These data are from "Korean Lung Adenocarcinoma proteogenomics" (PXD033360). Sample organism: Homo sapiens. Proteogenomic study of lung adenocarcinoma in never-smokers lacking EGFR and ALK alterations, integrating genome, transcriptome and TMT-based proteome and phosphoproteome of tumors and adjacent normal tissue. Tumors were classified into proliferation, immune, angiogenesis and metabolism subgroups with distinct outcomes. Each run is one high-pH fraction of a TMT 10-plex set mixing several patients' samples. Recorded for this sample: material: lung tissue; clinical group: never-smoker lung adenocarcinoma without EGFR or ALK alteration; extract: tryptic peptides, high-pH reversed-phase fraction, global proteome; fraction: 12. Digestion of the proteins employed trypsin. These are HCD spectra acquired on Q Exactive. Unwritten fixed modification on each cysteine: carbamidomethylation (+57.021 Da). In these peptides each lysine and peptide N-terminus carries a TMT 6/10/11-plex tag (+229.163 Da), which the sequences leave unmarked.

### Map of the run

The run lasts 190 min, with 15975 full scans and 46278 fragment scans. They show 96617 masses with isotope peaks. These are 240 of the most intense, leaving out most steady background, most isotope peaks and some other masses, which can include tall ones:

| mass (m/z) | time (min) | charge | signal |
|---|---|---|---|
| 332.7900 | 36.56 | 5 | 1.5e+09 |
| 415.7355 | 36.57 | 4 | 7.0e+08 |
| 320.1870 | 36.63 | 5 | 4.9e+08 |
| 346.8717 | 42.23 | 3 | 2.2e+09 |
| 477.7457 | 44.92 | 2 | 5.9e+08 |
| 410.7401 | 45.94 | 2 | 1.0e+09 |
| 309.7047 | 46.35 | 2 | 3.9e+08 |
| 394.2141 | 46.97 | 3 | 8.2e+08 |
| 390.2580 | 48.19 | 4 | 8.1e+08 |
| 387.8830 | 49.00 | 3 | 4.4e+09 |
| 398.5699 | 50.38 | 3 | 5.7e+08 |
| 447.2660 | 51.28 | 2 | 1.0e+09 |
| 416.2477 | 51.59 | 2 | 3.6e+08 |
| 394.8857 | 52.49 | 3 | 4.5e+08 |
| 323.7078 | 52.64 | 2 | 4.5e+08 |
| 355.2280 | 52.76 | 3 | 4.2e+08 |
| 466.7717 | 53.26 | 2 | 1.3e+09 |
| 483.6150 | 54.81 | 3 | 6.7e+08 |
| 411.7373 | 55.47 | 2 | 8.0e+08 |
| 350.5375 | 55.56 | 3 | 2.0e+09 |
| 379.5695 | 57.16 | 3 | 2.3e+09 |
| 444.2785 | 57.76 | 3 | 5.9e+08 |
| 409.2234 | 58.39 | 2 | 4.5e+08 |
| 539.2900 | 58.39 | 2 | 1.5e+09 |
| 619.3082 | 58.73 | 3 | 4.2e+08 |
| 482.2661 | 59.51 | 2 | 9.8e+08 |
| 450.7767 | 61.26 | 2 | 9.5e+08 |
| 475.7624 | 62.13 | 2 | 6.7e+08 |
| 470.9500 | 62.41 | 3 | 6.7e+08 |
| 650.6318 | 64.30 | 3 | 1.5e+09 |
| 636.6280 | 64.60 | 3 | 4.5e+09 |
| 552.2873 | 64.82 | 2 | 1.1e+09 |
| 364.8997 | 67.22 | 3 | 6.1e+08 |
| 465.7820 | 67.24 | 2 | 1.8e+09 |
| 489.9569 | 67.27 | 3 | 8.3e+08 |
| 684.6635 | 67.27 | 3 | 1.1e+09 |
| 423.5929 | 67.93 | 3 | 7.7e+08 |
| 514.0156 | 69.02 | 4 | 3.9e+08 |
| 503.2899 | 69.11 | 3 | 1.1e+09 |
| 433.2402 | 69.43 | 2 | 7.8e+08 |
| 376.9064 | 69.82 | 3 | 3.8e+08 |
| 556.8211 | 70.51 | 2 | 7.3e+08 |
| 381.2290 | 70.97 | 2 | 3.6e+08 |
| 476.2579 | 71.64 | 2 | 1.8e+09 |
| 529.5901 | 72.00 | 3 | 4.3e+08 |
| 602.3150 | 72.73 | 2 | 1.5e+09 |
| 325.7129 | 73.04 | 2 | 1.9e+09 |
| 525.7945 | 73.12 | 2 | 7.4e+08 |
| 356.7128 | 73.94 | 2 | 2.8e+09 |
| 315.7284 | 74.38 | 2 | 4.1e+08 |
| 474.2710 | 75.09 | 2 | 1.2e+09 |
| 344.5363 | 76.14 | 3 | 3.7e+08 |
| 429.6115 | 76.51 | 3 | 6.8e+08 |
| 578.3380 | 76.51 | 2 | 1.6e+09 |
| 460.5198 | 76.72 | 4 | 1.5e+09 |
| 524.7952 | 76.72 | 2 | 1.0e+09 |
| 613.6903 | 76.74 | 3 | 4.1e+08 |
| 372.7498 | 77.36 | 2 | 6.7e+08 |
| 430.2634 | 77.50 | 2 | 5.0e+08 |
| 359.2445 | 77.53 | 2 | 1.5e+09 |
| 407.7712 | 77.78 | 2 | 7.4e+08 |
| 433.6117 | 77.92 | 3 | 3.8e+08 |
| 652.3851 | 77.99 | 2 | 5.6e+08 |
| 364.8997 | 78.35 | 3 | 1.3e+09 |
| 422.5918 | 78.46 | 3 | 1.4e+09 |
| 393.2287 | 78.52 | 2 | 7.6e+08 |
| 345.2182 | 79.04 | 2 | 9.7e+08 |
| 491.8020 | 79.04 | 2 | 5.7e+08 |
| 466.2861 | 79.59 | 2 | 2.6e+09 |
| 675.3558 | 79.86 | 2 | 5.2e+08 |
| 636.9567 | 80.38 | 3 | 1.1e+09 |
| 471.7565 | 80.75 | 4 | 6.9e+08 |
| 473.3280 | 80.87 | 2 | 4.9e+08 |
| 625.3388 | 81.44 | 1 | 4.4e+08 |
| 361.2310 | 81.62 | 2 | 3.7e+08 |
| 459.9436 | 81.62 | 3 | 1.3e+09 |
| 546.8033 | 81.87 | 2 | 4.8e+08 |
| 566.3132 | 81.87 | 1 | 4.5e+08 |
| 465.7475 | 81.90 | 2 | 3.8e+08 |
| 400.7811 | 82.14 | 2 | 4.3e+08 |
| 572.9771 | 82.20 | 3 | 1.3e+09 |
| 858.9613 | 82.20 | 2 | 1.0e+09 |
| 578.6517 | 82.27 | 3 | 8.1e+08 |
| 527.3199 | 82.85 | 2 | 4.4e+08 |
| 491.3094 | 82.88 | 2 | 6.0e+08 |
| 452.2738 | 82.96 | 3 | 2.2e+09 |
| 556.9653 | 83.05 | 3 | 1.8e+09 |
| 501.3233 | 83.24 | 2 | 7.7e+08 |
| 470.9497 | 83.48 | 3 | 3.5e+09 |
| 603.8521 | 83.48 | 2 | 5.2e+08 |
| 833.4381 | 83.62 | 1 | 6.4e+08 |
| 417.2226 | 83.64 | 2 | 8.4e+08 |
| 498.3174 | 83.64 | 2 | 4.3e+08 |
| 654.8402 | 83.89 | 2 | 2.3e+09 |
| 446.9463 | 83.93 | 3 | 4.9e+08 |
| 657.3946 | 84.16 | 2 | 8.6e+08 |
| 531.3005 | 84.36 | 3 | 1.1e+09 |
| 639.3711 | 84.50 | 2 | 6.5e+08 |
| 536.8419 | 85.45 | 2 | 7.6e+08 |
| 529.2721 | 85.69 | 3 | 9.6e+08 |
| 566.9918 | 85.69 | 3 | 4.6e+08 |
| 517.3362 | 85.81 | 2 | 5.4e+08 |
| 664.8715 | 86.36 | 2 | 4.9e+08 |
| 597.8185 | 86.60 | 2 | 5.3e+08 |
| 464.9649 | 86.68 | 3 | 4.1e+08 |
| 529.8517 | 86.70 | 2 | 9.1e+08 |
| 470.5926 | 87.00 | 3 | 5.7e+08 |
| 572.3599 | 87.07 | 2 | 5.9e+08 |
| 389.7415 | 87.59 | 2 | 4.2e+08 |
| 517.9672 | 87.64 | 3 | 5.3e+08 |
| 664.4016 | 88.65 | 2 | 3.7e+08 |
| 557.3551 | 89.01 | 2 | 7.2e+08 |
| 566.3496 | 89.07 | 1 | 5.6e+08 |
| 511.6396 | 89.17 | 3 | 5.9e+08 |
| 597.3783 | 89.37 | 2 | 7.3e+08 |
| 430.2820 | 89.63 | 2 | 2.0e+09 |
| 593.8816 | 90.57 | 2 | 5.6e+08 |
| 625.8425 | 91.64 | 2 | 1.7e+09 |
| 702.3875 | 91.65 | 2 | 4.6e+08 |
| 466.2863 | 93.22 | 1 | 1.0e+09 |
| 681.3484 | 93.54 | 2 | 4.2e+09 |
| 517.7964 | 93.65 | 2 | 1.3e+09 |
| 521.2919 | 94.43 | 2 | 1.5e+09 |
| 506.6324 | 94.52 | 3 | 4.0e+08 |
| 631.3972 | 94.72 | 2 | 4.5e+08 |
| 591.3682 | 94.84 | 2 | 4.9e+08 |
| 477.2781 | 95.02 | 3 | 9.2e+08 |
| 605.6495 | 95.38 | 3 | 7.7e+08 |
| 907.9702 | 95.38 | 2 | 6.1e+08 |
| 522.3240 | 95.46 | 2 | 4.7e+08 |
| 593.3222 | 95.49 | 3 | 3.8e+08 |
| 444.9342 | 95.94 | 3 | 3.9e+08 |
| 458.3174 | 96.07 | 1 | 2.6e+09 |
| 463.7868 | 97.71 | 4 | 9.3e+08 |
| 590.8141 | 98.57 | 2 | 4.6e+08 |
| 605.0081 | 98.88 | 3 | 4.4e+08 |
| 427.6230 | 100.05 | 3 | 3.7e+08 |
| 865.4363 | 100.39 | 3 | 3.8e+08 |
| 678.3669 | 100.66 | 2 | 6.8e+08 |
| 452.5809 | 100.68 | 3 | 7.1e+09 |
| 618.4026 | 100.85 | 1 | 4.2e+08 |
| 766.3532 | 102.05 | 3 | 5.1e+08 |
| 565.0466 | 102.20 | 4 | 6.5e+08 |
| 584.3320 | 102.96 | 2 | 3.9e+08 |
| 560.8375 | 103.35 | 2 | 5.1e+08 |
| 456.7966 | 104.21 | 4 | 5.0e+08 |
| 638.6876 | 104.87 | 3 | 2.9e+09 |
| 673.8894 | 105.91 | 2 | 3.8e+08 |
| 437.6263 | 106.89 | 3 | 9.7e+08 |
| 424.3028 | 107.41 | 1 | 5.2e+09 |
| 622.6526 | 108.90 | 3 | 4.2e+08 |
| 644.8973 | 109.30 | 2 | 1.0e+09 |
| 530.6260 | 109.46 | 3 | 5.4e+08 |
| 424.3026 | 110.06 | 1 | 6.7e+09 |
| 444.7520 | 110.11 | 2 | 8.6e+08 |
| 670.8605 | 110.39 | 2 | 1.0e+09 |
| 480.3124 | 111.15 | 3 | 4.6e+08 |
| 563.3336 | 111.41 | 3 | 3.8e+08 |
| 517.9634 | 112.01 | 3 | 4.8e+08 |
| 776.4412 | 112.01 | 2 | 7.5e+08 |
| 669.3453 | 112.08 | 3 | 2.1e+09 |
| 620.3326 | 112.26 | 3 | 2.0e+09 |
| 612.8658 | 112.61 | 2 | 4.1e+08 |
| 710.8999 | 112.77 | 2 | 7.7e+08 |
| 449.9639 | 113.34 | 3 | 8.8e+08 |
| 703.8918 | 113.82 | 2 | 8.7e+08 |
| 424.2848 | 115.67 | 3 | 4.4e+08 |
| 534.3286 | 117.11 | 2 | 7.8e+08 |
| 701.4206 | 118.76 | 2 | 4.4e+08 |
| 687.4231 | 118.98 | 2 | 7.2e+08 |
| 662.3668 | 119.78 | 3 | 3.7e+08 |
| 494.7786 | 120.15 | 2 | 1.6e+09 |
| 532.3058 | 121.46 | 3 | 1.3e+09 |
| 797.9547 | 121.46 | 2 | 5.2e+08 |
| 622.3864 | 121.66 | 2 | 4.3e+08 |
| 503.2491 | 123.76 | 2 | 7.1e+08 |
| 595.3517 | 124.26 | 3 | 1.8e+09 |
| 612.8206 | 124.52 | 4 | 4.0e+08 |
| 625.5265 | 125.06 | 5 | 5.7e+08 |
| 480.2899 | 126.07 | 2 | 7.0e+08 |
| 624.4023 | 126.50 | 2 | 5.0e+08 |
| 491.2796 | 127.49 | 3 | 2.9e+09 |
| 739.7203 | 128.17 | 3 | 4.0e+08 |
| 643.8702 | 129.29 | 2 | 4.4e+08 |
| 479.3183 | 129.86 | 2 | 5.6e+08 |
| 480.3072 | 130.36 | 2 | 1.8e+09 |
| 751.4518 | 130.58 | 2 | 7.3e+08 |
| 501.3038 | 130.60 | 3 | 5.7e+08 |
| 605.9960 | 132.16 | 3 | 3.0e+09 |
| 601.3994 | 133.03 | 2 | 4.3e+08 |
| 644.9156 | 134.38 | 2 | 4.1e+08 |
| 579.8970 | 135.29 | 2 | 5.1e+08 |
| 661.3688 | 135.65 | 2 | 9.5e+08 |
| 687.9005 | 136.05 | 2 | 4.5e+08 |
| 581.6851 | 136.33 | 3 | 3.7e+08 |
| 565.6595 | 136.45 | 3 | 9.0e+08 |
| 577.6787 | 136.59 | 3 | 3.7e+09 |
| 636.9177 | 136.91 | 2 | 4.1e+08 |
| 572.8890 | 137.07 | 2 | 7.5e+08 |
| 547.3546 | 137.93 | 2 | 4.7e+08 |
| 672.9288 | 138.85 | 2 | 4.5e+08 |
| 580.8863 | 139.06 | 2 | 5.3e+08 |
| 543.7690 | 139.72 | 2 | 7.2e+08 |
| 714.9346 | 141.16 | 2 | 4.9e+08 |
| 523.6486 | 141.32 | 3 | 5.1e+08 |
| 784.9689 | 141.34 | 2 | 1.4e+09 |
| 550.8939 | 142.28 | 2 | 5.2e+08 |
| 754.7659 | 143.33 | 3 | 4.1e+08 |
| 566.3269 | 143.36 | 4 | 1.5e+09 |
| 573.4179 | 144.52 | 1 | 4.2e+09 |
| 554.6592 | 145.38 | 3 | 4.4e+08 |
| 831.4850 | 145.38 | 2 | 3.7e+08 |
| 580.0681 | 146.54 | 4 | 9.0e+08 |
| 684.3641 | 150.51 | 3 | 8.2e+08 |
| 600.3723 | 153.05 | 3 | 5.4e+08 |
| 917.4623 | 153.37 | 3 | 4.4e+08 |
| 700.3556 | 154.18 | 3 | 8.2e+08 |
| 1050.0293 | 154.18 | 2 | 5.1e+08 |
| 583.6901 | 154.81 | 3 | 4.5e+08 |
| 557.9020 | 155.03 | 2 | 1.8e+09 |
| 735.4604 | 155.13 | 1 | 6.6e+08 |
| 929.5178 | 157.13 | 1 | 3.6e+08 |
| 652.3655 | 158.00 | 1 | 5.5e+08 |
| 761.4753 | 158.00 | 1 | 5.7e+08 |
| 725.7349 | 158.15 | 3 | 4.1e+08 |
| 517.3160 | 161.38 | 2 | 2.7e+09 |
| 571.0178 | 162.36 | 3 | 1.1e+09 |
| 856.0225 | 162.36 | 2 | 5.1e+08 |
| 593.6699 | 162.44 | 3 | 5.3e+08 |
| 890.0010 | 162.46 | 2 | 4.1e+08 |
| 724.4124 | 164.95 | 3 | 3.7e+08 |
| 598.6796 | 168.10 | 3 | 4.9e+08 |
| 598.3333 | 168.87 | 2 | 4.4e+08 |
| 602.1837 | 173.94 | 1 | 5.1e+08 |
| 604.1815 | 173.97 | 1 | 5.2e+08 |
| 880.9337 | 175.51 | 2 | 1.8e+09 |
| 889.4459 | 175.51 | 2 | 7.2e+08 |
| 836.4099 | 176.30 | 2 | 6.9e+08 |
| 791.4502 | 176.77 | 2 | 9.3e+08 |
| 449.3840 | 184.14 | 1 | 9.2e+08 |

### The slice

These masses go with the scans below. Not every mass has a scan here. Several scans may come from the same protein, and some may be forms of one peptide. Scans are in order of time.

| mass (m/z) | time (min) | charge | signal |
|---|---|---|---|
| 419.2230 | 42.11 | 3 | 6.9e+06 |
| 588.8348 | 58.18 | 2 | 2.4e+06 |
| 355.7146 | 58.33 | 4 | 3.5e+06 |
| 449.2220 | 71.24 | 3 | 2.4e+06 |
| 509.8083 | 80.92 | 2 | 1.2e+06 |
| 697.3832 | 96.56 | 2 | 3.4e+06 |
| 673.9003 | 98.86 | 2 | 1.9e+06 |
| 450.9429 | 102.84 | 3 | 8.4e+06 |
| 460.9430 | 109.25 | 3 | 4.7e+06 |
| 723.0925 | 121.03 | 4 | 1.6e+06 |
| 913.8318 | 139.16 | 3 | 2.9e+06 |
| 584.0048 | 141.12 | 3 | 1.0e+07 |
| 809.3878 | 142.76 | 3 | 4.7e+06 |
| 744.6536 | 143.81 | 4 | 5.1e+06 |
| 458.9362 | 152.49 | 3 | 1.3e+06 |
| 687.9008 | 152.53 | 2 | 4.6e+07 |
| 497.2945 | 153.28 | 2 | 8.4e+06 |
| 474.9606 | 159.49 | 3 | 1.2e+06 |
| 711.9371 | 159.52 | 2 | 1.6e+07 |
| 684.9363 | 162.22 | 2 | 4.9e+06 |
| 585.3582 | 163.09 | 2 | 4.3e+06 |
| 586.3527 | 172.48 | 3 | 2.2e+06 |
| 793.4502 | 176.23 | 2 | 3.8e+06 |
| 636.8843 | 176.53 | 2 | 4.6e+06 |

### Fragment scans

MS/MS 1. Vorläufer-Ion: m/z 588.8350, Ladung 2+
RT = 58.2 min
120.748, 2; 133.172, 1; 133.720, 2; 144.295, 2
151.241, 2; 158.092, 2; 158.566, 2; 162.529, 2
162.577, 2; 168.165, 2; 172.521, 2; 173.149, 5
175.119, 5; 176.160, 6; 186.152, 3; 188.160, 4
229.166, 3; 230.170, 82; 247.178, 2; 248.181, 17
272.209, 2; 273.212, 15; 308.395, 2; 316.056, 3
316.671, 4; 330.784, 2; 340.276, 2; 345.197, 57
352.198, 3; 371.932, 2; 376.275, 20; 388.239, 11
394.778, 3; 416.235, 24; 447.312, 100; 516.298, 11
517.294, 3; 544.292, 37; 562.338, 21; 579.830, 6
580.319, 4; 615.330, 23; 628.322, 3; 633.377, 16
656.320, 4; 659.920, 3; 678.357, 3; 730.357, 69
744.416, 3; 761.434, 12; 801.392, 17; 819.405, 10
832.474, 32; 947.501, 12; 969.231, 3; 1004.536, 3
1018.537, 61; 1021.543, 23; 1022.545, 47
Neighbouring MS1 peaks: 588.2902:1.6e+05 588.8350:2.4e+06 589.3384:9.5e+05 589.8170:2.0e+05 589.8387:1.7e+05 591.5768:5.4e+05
Top candidate: DAQADAK, probability 0.99
Identified fragments: [(447.312, "y2"), (230.170, "whole tag"), (730.357, "b5"), (345.197, "b1"), (544.292, "b3"), (832.474, "y6"), (416.235, "b2"), (615.330, "b4"), (562.338, "y3"), (376.275, "y1"), (801.392, "b6"), (633.377, "y4"), (761.434, "y5"), (388.239, "a2"), (516.298, "a3"), (579.830, "precursor-H2O²⁺"), (580.319, "precursor-NH3²⁺")]

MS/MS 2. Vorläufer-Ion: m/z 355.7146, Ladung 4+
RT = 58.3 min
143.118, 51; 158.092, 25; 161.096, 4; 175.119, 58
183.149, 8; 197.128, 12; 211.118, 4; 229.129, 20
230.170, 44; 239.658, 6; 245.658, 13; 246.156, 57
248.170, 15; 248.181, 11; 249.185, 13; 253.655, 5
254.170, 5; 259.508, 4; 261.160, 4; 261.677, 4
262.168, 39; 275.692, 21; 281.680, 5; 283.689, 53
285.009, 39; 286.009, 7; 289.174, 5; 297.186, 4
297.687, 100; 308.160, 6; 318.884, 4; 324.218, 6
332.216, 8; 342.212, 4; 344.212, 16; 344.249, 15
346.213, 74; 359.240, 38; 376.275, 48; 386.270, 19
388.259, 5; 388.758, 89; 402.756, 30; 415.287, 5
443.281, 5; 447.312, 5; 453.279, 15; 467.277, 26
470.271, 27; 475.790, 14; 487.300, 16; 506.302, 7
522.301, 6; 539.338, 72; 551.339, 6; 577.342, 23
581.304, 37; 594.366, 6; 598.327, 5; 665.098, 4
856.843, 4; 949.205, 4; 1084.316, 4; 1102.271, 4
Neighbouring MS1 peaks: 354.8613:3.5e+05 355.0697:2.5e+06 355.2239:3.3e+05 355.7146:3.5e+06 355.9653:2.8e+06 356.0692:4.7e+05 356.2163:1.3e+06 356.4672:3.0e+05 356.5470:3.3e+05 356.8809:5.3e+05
Top candidate: RHAPIEQLAR, probability 0.99
Identified fragments: [(297.687, "b3²⁺"), (346.213, "b4²⁺"), (175.119, "y1"), (246.156, "y2"), (230.170, "whole tag"), (262.168, "b2²⁺"), (359.240, "y3"), (402.756, "b5²⁺"), (470.271, "y4-NH3"), (467.277, "b6²⁺"), (158.092, "y1-NH3"), (577.342, "b3-NH3"), (229.129, "y2-NH3"), (386.270, "b1"), (487.300, "y4"), (506.302, "b2-NH3"), (594.366, "b3"), (522.301, "b7-H2O²⁺"), (253.655, "b2-NH3²⁺"), (598.327, "y5-H2O"), (289.174, "b3-NH3²⁺"), (342.212, "y3-NH3")]

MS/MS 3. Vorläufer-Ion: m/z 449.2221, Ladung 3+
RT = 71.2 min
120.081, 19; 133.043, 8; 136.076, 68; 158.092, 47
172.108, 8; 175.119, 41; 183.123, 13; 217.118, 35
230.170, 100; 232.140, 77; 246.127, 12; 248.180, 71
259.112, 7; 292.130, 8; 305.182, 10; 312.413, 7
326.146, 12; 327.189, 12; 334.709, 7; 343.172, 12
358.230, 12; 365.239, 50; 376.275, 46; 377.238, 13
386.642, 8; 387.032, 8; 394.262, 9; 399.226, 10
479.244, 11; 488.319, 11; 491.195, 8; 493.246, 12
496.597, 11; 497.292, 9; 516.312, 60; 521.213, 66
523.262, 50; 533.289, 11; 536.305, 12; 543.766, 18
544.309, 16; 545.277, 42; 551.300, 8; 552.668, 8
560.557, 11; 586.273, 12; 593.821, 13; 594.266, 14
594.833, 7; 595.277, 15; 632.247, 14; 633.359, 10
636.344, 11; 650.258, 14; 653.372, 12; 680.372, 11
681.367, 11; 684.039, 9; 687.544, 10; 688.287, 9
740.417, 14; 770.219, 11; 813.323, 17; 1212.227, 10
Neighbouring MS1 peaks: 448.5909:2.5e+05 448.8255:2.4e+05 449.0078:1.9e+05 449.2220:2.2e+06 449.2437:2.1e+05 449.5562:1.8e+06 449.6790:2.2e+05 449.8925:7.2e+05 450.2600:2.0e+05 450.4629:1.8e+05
Top candidate: FRYECEGR, probability 0.99
Identified fragments: [(230.170, "whole tag"), (232.140, "y2"), (136.076, "imm(Y)"), (521.213, "y4"), (516.312, "b2-NH3"), (158.092, "y1-NH3"), (175.119, "y1"), (120.081, "imm(F)"), (813.323, "y6"), (632.247, "y5-H2O"), (650.258, "y5"), (377.238, "b1"), (586.273, "b7²⁺"), (343.172, "y3-H2O"), (493.246, "b5²⁺"), (133.043, "imm(C(cam))")]

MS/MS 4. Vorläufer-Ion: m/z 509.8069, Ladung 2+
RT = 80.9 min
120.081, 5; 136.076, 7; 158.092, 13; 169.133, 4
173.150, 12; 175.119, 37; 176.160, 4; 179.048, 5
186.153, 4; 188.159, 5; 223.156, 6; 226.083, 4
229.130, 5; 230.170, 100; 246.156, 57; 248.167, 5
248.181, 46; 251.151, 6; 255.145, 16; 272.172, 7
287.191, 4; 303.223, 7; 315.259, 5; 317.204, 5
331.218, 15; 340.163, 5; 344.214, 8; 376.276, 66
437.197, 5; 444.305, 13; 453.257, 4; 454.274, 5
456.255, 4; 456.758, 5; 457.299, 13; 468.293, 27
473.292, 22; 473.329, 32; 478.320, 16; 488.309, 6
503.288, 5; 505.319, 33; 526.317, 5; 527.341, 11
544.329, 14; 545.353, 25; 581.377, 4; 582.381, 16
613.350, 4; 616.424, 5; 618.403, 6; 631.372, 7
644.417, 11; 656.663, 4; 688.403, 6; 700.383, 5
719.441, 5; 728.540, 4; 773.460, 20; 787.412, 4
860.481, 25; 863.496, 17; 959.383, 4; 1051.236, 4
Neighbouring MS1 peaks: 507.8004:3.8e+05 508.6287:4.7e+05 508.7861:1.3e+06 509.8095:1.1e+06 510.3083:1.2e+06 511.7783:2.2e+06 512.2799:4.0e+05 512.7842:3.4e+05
Top candidate: SRSAGRR, probability 0.50
Identified fragments: [(230.170, "whole tag"), (175.119, "y1"), (331.218, "y2"), (158.092, "y1-NH3"), (631.372, "b4"), (688.403, "b5"), (317.204, "b1"), (613.350, "b4-H2O")]

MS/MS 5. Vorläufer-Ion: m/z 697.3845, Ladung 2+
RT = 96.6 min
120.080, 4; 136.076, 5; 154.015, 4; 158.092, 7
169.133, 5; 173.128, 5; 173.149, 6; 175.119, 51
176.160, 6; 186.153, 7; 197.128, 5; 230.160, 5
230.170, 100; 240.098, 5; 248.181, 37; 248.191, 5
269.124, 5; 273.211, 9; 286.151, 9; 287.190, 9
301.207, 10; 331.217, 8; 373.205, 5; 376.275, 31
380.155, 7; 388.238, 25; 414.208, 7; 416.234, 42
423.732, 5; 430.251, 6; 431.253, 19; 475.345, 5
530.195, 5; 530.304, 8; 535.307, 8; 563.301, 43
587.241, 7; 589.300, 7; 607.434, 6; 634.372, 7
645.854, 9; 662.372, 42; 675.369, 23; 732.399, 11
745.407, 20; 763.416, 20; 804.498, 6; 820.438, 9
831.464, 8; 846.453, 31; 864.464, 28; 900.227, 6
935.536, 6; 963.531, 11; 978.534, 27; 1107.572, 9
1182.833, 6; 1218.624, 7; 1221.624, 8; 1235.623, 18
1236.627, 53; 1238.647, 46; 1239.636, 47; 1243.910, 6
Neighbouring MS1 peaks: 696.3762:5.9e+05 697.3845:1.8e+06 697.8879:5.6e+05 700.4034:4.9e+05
Top candidate: GEFVTTVQQR, probability 0.99
Identified fragments: [(230.170, "whole tag"), (175.119, "y1"), (563.301, "b3"), (416.234, "b2"), (662.372, "b4"), (846.453, "b6-H2O"), (864.464, "b6"), (978.534, "y8"), (388.238, "a2"), (763.416, "b5"), (745.407, "b5-H2O"), (732.399, "y6"), (963.531, "b7"), (287.190, "b1"), (286.151, "y2-NH3"), (1107.572, "y9"), (535.307, "a3"), (530.304, "y4"), (831.464, "y7"), (634.372, "a4"), (158.092, "y1-NH3"), (414.208, "y3-NH3"), (935.536, "a7"), (120.080, "imm(F)")]

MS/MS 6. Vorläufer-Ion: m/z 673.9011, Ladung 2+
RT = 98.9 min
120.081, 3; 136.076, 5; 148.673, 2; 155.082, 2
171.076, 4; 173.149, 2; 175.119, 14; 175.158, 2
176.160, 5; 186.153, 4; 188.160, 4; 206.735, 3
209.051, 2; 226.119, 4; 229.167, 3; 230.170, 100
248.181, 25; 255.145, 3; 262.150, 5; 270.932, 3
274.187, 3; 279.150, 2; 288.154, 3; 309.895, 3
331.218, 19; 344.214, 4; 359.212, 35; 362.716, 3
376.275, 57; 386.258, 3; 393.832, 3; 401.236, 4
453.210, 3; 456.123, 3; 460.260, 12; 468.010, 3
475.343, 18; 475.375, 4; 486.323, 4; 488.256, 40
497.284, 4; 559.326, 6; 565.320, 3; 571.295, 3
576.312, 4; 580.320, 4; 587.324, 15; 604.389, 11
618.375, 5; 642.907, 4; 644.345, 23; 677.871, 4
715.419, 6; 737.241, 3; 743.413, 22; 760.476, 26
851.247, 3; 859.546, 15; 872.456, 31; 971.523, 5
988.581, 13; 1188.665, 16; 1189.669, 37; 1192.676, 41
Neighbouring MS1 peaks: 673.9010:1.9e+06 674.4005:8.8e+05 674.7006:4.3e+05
Top candidate: EEVGVEVK, probability 0.99
Identified fragments: [(230.170, "whole tag"), (376.275, "y1"), (488.256, "b2"), (359.212, "b1"), (872.456, "b6"), (760.476, "y5"), (644.345, "b4"), (743.413, "b5"), (331.218, "a1"), (475.343, "y2"), (587.324, "b3"), (859.546, "y6"), (988.581, "y7"), (460.260, "a2"), (604.389, "y3"), (715.419, "a5"), (559.326, "a3"), (971.523, "b7")]

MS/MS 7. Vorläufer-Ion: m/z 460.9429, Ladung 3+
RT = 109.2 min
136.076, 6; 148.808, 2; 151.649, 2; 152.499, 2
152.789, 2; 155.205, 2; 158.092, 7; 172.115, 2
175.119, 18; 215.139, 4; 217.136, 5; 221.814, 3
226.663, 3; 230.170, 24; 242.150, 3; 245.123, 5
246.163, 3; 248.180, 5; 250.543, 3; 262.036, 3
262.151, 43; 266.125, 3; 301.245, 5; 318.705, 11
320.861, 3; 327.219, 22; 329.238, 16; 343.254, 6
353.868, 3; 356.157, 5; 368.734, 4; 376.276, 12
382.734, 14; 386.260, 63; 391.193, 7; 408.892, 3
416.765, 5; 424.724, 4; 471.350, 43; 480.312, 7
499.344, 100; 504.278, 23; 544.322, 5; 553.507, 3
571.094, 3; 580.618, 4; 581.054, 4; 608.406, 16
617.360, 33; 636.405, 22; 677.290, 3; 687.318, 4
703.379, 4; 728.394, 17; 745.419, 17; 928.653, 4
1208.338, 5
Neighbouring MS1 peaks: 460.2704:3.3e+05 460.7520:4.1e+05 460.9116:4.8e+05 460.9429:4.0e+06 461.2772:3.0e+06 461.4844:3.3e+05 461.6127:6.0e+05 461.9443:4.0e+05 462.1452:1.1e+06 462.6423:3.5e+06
Top candidate: VGLHQLLESR, probability 0.99
Identified fragments: [(499.344, "b3"), (386.260, "b2"), (471.350, "a3"), (262.151, "y2"), (617.360, "y5"), (230.170, "whole tag"), (504.278, "y4"), (636.405, "b4"), (175.119, "y1"), (728.394, "y6-NH3"), (745.419, "y6"), (329.238, "b1"), (608.406, "a4"), (382.734, "b5²⁺"), (318.705, "b4²⁺"), (158.092, "y1-NH3"), (391.193, "y3"), (245.123, "y2-NH3"), (301.245, "a1"), (242.150, "int(QL)"), (266.125, "int(HQ)")]

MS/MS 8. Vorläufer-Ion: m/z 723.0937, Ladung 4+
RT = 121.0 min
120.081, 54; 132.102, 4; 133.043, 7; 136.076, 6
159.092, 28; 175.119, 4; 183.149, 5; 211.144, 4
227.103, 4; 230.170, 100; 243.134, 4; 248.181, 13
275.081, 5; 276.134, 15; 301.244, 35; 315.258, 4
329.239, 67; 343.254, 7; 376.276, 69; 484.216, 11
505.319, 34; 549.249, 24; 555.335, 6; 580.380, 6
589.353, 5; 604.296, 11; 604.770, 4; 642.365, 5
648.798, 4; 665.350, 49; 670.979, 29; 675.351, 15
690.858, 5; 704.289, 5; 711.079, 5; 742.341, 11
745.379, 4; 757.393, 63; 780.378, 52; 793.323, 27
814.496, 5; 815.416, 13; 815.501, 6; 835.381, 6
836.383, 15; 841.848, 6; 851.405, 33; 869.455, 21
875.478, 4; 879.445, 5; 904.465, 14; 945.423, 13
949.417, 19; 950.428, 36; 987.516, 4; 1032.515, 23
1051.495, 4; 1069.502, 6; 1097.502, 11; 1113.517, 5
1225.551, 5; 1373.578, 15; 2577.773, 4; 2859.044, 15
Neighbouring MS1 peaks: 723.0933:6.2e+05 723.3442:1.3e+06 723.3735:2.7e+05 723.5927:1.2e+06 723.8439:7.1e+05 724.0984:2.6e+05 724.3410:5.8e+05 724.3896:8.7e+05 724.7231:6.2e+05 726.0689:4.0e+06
Top candidate: VPESDFQWPRDDHGDVDCEK, probability 0.99
Identified fragments: [(230.170, "whole tag"), (376.276, "y1"), (329.239, "b1"), (757.393, "b5"), (120.081, "imm(F)"), (780.378, "y4"), (665.350, "y3"), (301.244, "a1"), (505.319, "y2"), (851.405, "b12²⁺"), (670.979, "b15³⁺"), (159.092, "imm(W)"), (1032.515, "b7"), (836.383, "y12²⁺"), (276.134, "int(FQ)"), (904.465, "b6"), (742.341, "b17³⁺"), (484.216, "int(PRDD)"), (133.043, "imm(C(cam))"), (555.335, "b3"), (642.365, "b4"), (879.445, "y5"), (704.289, "int(PESDFQ)"), (227.103, "int(PE)"), (1051.495, "y7")]

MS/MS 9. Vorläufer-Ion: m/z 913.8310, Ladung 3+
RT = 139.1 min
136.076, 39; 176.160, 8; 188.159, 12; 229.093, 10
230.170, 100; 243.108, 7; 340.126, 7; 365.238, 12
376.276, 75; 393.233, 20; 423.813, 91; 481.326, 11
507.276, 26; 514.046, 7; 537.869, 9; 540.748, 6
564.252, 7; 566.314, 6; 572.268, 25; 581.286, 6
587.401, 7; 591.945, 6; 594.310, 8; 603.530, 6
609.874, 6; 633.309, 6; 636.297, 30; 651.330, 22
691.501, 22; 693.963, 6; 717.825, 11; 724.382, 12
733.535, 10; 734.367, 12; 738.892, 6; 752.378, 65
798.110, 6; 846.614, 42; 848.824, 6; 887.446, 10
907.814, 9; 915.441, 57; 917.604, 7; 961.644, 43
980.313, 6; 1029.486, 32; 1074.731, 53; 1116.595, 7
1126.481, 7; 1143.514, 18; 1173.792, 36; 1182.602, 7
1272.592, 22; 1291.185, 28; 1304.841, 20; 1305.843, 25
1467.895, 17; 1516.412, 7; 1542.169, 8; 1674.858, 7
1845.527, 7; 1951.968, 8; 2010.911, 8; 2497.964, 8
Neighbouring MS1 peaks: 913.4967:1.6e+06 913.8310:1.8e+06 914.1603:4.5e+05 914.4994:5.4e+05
Top candidate: YNSGTYNNQYMVLDLKK via the M+1 peak, probability 0.99
Identified fragments: [(230.170, "whole tag"), (423.813, "y3²⁺"), (376.276, "y1"), (752.378, "b5"), (915.441, "b6"), (1074.731, "y5"), (961.644, "y4"), (846.614, "y3"), (136.076, "imm(Y)"), (1173.792, "y6"), (1029.486, "b7"), (507.276, "b2"), (1305.843, "y7 M+1"), (651.330, "b4"), (393.233, "b1"), (1304.841, "y7"), (1143.514, "b8"), (1467.895, "y8"), (734.367, "b5-H2O"), (724.382, "a5"), (365.238, "a1"), (481.326, "y4²⁺"), (733.535, "y2"), (229.093, "int(NN)"), (887.446, "a6"), (537.869, "y5²⁺"), (907.814, "precursor-NH3³⁺"), (594.310, "b3"), (1116.595, "y15²⁺"), (243.108, "int(NQ)"), (587.401, "y6²⁺"), (566.314, "a3")]

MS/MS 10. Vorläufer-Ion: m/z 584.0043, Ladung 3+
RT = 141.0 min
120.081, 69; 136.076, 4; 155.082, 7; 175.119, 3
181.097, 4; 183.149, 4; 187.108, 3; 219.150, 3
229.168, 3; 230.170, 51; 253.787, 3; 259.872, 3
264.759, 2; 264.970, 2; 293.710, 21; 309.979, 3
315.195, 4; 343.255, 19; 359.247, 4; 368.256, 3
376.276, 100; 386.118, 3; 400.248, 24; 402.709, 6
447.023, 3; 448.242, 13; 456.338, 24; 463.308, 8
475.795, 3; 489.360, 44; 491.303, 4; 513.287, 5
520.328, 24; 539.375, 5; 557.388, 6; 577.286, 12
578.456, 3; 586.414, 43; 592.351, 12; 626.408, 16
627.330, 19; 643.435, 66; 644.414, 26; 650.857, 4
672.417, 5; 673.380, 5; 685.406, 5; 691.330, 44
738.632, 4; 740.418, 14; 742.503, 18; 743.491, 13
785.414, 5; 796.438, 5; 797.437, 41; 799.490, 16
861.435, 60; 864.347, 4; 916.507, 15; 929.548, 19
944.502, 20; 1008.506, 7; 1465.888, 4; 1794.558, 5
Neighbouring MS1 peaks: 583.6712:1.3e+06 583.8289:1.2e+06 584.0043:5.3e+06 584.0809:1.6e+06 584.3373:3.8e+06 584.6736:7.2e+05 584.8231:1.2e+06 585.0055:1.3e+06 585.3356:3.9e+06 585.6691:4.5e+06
Top candidate: M[+15.9949]AENLGFVGPLK, probability 0.99
Identified fragments: [(376.276, "y1"), (120.081, "imm(F)"), (643.435, "y4"), (861.435, "b6"), (230.170, "whole tag"), (691.330, "b4"), (489.360, "y2"), (586.414, "y3"), (797.437, "b6-CH4SO"), (293.710, "y3²⁺"), (944.502, "b7-CH4SO"), (627.330, "b4-CH4SO"), (742.503, "y5"), (626.408, "y4-NH3"), (740.418, "b5-CH4SO"), (448.242, "b2"), (577.286, "b3"), (155.082, "int(GP)"), (1008.506, "b7"), (513.287, "b3-CH4SO"), (359.247, "y1-NH3")]

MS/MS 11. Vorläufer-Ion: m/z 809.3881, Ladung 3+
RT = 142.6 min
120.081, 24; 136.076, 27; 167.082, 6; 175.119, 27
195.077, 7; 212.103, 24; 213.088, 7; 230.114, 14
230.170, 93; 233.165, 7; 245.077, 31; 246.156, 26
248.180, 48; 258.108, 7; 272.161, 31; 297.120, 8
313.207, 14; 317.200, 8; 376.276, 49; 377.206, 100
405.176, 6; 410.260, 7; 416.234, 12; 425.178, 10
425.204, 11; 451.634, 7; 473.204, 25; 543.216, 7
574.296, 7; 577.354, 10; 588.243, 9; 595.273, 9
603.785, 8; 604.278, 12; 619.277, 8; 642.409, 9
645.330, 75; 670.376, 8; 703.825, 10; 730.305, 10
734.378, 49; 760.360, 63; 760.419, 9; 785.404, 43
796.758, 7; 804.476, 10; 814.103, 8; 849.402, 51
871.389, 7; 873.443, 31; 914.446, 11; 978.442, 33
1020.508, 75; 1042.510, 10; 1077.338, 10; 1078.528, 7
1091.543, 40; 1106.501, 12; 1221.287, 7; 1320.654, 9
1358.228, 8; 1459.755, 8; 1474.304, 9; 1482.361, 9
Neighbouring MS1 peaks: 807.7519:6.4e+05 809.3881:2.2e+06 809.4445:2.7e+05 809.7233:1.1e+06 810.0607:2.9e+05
Top candidate: M[+15.9949]PPYDEQTQAFIDAAQEAR, probability 0.99
Identified fragments: [(377.206, "b1"), (230.170, "whole tag"), (1020.508, "y9"), (645.330, "y6"), (760.360, "y7"), (849.402, "b5"), (734.378, "b4"), (785.404, "b5-CH4SO"), (1091.543, "y10"), (978.442, "b6"), (245.077, "int(DE)"), (873.443, "y8"), (175.119, "y1"), (136.076, "imm(Y)"), (246.156, "y2"), (473.204, "int(PPYD)"), (212.103, "int(QT-H2O)"), (120.081, "imm(F)"), (230.114, "int(QT)"), (1106.501, "b7"), (914.446, "b6-CH4SO"), (1042.510, "b7-CH4SO"), (730.305, "int(PPYDEQ)"), (1320.654, "y12"), (670.376, "b4-CH4SO"), (574.296, "y5"), (258.108, "int(EQ)"), (410.260, "b2-CH4SO")]

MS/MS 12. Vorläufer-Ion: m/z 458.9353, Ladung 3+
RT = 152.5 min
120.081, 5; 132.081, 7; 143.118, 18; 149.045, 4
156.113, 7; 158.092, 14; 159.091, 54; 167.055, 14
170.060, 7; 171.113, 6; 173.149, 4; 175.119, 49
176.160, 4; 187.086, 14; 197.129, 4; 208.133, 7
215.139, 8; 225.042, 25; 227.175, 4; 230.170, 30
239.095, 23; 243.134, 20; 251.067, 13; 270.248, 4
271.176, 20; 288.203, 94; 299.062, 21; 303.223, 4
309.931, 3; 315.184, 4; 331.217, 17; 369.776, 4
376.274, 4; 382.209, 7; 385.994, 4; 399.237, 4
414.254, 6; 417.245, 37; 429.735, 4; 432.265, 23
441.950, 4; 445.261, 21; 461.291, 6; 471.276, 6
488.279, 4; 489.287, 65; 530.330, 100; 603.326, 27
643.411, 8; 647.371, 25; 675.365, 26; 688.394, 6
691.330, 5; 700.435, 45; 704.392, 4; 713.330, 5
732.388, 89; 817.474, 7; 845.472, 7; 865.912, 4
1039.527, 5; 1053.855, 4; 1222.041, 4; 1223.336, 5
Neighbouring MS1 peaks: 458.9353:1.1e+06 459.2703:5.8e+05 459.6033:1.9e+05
Top candidate: TTGWGILEIR, probability 0.99
Identified fragments: [(530.330, "y4"), (288.203, "y2"), (732.388, "b5"), (489.287, "b3"), (159.091, "imm(W)"), (175.119, "y1"), (700.435, "y6"), (417.245, "y3"), (230.170, "whole tag"), (675.365, "b4"), (647.371, "a4"), (432.265, "b2"), (271.176, "y2-NH3"), (243.134, "int(LE)"), (143.118, "int(GI-CO)"), (331.217, "b1"), (158.092, "y1-NH3"), (215.139, "int(LE-CO)"), (643.411, "y5"), (817.474, "a6"), (845.472, "b6"), (461.291, "a3"), (414.254, "b2-H2O"), (471.276, "b3-H2O"), (171.113, "int(GI)"), (303.223, "a1"), (315.184, "y8³⁺"), (704.392, "a5"), (399.237, "y3-H2O"), (227.175, "int(IL)")]

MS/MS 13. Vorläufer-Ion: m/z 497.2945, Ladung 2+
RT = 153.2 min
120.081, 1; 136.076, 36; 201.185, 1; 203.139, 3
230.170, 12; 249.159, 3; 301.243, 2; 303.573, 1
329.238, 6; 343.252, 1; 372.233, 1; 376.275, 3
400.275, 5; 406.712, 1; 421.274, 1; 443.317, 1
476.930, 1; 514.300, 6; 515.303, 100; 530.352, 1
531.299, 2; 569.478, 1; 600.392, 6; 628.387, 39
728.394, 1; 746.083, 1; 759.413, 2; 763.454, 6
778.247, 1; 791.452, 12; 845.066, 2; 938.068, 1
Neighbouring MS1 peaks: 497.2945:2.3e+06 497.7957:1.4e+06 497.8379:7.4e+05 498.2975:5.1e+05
Top candidate: VADIYLA, probability 0.95
Identified fragments: [(515.303, "b3"), (628.387, "b4"), (136.076, "imm(Y)"), (230.170, "whole tag"), (791.452, "b5"), (763.454, "a5"), (600.392, "a4"), (329.238, "b1"), (400.275, "b2"), (203.139, "y2"), (301.243, "a1")]

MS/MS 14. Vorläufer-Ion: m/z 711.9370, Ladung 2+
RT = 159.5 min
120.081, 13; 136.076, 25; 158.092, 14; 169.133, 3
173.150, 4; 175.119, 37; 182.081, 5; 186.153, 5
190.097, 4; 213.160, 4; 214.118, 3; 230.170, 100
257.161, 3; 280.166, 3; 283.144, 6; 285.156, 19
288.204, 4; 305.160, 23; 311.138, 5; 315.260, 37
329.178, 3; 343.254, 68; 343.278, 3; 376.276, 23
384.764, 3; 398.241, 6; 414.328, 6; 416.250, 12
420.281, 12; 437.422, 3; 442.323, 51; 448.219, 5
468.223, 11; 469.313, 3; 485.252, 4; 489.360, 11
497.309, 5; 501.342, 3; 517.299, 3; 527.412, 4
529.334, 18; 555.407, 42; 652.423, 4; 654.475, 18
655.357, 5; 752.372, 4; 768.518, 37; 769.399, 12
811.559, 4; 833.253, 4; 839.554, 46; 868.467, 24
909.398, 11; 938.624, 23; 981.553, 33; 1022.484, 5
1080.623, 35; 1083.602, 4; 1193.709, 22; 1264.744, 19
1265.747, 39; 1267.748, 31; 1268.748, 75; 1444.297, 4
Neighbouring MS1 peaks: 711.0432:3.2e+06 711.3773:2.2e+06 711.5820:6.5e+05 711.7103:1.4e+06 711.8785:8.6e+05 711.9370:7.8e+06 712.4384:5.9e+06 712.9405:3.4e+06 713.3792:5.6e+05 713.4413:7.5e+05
Top candidate: LVLVNAVYFR, probability 0.99
Identified fragments: [(230.170, "whole tag"), (343.254, "b1"), (442.323, "b2"), (839.554, "b6"), (555.407, "b3"), (768.518, "b5"), (175.119, "y1"), (315.260, "a1"), (1080.623, "y9"), (981.553, "y8"), (136.076, "imm(Y)"), (868.467, "y7"), (938.624, "b7"), (305.160, "y2-NH3"), (285.156, "int(VNA)"), (654.475, "b4"), (158.092, "y1-NH3"), (120.081, "imm(F)"), (769.399, "y6"), (468.223, "y3-NH3"), (414.328, "a2"), (398.241, "int(LVNA)"), (283.144, "int(YF-CO)"), (655.357, "y5"), (311.138, "int(YF)"), (448.219, "int(NAVY)"), (485.252, "y3"), (527.412, "a3"), (811.559, "a6"), (213.160, "int(VL)"), (752.372, "y6-NH3"), (214.118, "int(VN)")]

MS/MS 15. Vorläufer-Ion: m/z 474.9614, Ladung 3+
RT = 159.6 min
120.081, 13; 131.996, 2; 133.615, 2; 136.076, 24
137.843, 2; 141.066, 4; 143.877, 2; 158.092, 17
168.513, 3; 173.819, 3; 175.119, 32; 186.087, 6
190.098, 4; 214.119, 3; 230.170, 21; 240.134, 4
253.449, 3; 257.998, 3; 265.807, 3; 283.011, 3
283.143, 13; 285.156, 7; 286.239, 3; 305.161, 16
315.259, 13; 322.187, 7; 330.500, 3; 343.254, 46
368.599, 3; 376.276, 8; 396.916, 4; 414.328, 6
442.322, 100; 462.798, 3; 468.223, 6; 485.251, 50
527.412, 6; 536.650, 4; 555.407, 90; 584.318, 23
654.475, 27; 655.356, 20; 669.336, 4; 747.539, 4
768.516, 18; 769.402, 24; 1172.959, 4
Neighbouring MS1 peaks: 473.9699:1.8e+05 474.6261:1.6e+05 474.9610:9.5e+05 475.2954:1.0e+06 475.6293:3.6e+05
Same neutral mass as scan 14, in a different charge state and at about the same time. Recurring here: that scan's b2, b3, b4, b5, y1, y3, y5 and y6.
Top candidate: LVLVNAVYFR, probability 0.99
Identified fragments: [(442.322, "b2"), (555.407, "b3"), (485.251, "y3"), (343.254, "b1"), (175.119, "y1"), (654.475, "b4"), (136.076, "imm(Y)"), (769.402, "y6"), (584.318, "y4"), (230.170, "whole tag"), (655.356, "y5"), (768.516, "b5"), (158.092, "y1-NH3"), (305.161, "y2-NH3"), (315.259, "a1"), (120.081, "imm(F)"), (285.156, "int(VNA)"), (322.187, "y2"), (527.412, "a3"), (414.328, "a2"), (468.223, "y3-NH3"), (186.087, "int(NA)"), (214.119, "int(VN)")]

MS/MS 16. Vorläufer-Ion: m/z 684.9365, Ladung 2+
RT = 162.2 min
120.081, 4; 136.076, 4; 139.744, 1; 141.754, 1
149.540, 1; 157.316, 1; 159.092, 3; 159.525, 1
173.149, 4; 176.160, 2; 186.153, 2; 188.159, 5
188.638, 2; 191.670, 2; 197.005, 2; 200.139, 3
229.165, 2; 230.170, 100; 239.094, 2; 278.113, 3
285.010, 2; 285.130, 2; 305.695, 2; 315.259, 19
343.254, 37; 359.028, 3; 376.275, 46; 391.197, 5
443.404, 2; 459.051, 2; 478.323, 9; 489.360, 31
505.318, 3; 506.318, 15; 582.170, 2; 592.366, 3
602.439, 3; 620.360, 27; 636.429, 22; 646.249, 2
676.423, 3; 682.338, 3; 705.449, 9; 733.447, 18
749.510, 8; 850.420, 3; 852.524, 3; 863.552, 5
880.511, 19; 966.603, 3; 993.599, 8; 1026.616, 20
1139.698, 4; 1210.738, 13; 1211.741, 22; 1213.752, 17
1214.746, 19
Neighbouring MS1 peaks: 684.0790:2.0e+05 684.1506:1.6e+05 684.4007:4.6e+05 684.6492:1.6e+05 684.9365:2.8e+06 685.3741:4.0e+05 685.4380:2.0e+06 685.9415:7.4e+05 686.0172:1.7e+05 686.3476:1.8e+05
Top candidate: LYNLFLK, probability 0.99
Identified fragments: [(230.170, "whole tag"), (376.275, "y1"), (343.254, "b1"), (489.360, "y2"), (620.360, "b3"), (636.429, "y3"), (1026.616, "y6"), (315.259, "a1"), (880.511, "b5"), (733.447, "b4"), (506.318, "b2"), (705.449, "a4"), (478.323, "a2"), (993.599, "b6"), (749.510, "y4"), (863.552, "y5"), (391.197, "int(YNL)"), (120.081, "imm(F)"), (136.076, "imm(Y)"), (592.366, "a3"), (676.423, "precursor-NH3²⁺"), (278.113, "int(YN)")]

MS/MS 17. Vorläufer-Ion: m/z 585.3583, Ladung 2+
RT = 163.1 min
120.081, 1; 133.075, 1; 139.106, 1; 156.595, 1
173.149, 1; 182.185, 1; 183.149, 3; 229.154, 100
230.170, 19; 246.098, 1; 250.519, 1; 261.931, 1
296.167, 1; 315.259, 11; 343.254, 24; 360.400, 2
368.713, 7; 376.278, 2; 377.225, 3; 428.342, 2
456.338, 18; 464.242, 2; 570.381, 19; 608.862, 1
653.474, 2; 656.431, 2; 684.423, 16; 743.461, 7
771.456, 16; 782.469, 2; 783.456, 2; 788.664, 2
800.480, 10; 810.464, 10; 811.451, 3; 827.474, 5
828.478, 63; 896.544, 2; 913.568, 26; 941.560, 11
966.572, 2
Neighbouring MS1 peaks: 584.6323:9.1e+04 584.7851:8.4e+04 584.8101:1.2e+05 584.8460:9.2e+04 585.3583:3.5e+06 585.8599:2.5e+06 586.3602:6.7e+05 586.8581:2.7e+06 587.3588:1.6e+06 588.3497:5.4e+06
Top candidate: ILNNSGLPI, probability 0.99
Identified fragments: [(229.154, "y2"), (828.478, "b6"), (913.568, "a7"), (343.254, "b1"), (230.170, "whole tag"), (570.381, "b3"), (456.338, "b2"), (771.456, "b5"), (684.423, "b4"), (941.560, "b7"), (315.259, "a1"), (810.464, "b6-H2O"), (800.480, "a6"), (743.461, "a5"), (811.451, "b6-NH3"), (428.342, "a2"), (656.431, "a4")]

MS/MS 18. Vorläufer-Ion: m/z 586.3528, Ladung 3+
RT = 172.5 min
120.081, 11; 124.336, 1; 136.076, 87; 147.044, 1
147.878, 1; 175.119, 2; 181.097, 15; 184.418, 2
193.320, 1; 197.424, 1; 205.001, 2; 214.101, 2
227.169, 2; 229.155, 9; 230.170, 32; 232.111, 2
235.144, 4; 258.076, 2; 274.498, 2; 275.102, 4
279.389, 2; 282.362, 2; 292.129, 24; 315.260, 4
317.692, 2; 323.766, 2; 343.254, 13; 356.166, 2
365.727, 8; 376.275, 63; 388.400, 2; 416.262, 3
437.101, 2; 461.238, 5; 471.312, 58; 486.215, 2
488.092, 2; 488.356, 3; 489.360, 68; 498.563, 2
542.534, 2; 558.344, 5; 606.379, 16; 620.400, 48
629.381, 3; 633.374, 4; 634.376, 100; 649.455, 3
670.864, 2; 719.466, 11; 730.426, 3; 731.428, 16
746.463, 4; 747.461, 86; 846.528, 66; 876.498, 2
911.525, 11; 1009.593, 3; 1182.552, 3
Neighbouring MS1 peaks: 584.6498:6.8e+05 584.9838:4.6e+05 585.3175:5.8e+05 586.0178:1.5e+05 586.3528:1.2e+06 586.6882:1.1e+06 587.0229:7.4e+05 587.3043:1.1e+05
Top candidate: IQYLVYQMLK, probability 0.99
Identified fragments: [(634.376, "b3"), (136.076, "imm(Y)"), (747.461, "b4"), (489.360, "y2"), (846.528, "b5"), (376.275, "y1"), (471.312, "b2"), (620.400, "y3"), (230.170, "whole tag"), (292.129, "int(QY)"), (731.428, "y4-NH3"), (606.379, "a3"), (343.254, "b1"), (911.525, "y5"), (719.466, "a4"), (315.260, "a1"), (1009.593, "b6")]

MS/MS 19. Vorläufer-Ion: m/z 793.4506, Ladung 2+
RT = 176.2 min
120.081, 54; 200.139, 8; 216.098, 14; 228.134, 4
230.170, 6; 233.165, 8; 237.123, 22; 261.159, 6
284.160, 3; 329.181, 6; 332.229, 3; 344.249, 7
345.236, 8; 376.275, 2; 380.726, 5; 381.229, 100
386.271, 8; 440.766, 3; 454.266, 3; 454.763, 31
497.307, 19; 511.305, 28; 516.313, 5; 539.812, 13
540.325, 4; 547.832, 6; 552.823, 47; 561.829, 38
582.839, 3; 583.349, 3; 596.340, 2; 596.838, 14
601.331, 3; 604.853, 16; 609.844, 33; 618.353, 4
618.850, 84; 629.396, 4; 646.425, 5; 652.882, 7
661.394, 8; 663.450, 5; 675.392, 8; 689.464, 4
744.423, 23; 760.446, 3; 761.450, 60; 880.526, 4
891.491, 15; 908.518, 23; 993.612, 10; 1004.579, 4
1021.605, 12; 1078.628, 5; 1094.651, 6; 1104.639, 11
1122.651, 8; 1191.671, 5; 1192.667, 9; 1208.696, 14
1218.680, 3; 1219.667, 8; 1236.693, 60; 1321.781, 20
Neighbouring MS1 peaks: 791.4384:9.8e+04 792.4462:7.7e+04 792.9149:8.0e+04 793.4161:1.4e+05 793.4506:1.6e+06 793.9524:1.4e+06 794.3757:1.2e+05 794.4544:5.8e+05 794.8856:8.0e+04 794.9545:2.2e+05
Top candidate: RFLDFITNIFA, probability 0.99
Identified fragments: [(618.850, "b8²⁺"), (761.450, "b4"), (1236.693, "b8"), (120.081, "imm(F)"), (552.823, "b7-H2O²⁺"), (561.829, "b7²⁺"), (609.844, "b8-H2O²⁺"), (454.763, "b5²⁺"), (511.305, "b6²⁺"), (744.423, "b4-NH3"), (908.518, "b5"), (237.123, "y2"), (891.491, "b5-NH3"), (216.098, "int(TN)"), (1208.696, "a8"), (1021.605, "b6"), (1104.639, "b7-H2O"), (993.612, "a6"), (233.165, "int(FL-CO)"), (386.271, "b1"), (200.139, "int(NI-CO)"), (1219.667, "b8-NH3"), (1122.651, "b7"), (675.392, "b9²⁺"), (1094.651, "a7"), (261.159, "int(FL)"), (230.170, "whole tag"), (329.181, "int(ITN)"), (516.313, "b2-NH3"), (646.425, "b3"), (228.134, "int(NI)"), (1004.579, "b6-NH3"), (880.526, "a5"), (629.396, "b3-NH3"), (1218.680, "b8-H2O")]

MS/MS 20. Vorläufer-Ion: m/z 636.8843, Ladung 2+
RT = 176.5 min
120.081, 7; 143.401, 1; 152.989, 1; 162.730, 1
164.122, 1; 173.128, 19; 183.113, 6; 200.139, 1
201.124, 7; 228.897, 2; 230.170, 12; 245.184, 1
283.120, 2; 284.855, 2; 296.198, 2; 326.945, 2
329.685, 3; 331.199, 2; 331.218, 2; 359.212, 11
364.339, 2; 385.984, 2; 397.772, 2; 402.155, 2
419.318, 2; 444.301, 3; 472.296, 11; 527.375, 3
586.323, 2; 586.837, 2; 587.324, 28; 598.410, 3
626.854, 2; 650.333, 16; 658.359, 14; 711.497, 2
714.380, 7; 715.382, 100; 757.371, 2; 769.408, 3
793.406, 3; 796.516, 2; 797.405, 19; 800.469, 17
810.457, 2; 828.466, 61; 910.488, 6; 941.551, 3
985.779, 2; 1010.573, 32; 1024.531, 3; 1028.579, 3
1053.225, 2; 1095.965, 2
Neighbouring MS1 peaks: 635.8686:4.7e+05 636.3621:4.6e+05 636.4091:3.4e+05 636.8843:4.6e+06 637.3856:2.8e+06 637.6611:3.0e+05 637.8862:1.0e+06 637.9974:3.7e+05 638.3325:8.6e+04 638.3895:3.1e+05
Top candidate: EIDAGLLSII, probability 0.99
Identified fragments: [(715.382, "b5"), (828.466, "b6"), (1010.573, "b8-H2O"), (587.324, "b3"), (173.128, "int(LS-CO)"), (800.469, "a6"), (658.359, "b4"), (230.170, "whole tag"), (359.212, "b1"), (472.296, "b2"), (201.124, "int(LS)"), (183.113, "int(LS-H2O)"), (941.551, "b7"), (1028.579, "b8"), (444.301, "a2"), (810.457, "b6-H2O"), (331.218, "a1"), (245.184, "y2")]

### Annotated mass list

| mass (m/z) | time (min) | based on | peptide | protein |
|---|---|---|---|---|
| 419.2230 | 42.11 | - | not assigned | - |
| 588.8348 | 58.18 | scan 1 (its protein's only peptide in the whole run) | DAQADAK | KCTD12 (rests on one peptide) |
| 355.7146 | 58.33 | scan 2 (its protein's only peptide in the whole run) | RHAPIEQLAR | NUMB (rests on one peptide) |
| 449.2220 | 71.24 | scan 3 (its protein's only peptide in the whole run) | FRYECEGR | RELB (rests on one peptide) |
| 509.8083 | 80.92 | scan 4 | SRSAGRR (only a guess) | - |
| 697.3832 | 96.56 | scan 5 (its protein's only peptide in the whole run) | GEFVTTVQQR | MDH1 (rests on one peptide) |
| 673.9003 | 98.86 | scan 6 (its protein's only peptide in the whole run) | EEVGVEVK | FBXO21 (rests on one peptide) |
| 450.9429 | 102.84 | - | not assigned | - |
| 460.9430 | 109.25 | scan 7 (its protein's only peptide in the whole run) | VGLHQLLESR | SSR1 (rests on one peptide) |
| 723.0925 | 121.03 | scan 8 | VPESDFQWPRDDHGDVDCEK | PHKA2 |
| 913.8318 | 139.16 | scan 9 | YNSGTYNNQYMVLDLKK via the M+1 peak | PLBD1 |
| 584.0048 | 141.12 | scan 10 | M[+15.9949]AENLGFVGPLK | SUCLG2 |
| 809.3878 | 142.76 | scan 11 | M[+15.9949]PPYDEQTQAFIDAAQEAR | PRKCSH |
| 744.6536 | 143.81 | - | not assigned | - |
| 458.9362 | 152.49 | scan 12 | TTGWGILEIR | PLBD1 |
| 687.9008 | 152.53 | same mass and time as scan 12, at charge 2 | TTGWGILEIR | PLBD1 |
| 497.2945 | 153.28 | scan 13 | VADIYLA | PLBD1 (or a close relative) |
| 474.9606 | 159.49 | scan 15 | LVLVNAVYFR | SERPINB6 |
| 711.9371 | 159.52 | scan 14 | LVLVNAVYFR | SERPINB6 |
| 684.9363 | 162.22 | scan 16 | LYNLFLK | SUCLG2 |
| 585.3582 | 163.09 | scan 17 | ILNNSGLPI | SUCLG2 |
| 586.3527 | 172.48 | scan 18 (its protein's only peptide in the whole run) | IQYLVYQMLK | MAPK13 (rests on one peptide) |
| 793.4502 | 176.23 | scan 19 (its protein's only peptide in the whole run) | RFLDFITNIFA | PIP4K2C (rests on one peptide) |
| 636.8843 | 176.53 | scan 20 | EIDAGLLSII | PHKA2 |

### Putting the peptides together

- Scans 8 and 20: 2 peptides of Phosphorylase b kinase regulatory subunit alpha, liver isoform (PHKA2, P46019). These scans cover residues 254-263 and 743-762 of its 1235 residues.
- Scans 9, 12 and 13: 3 peptides of Phospholipase B-like 1 (PLBD1, Q6P4A8). These scans cover residues 76-85, 346-362 and 494-500 of its 553 residues. 1 of the peptides could also come from a close relative.
- Scans 10, 16 and 17: 3 peptides of Succinate--CoA ligase [GDP-forming] subunit beta, mitochondrial (SUCLG2, Q96I99). These scans cover residues 207-218, 228-234 and 404-412 of its 432 residues.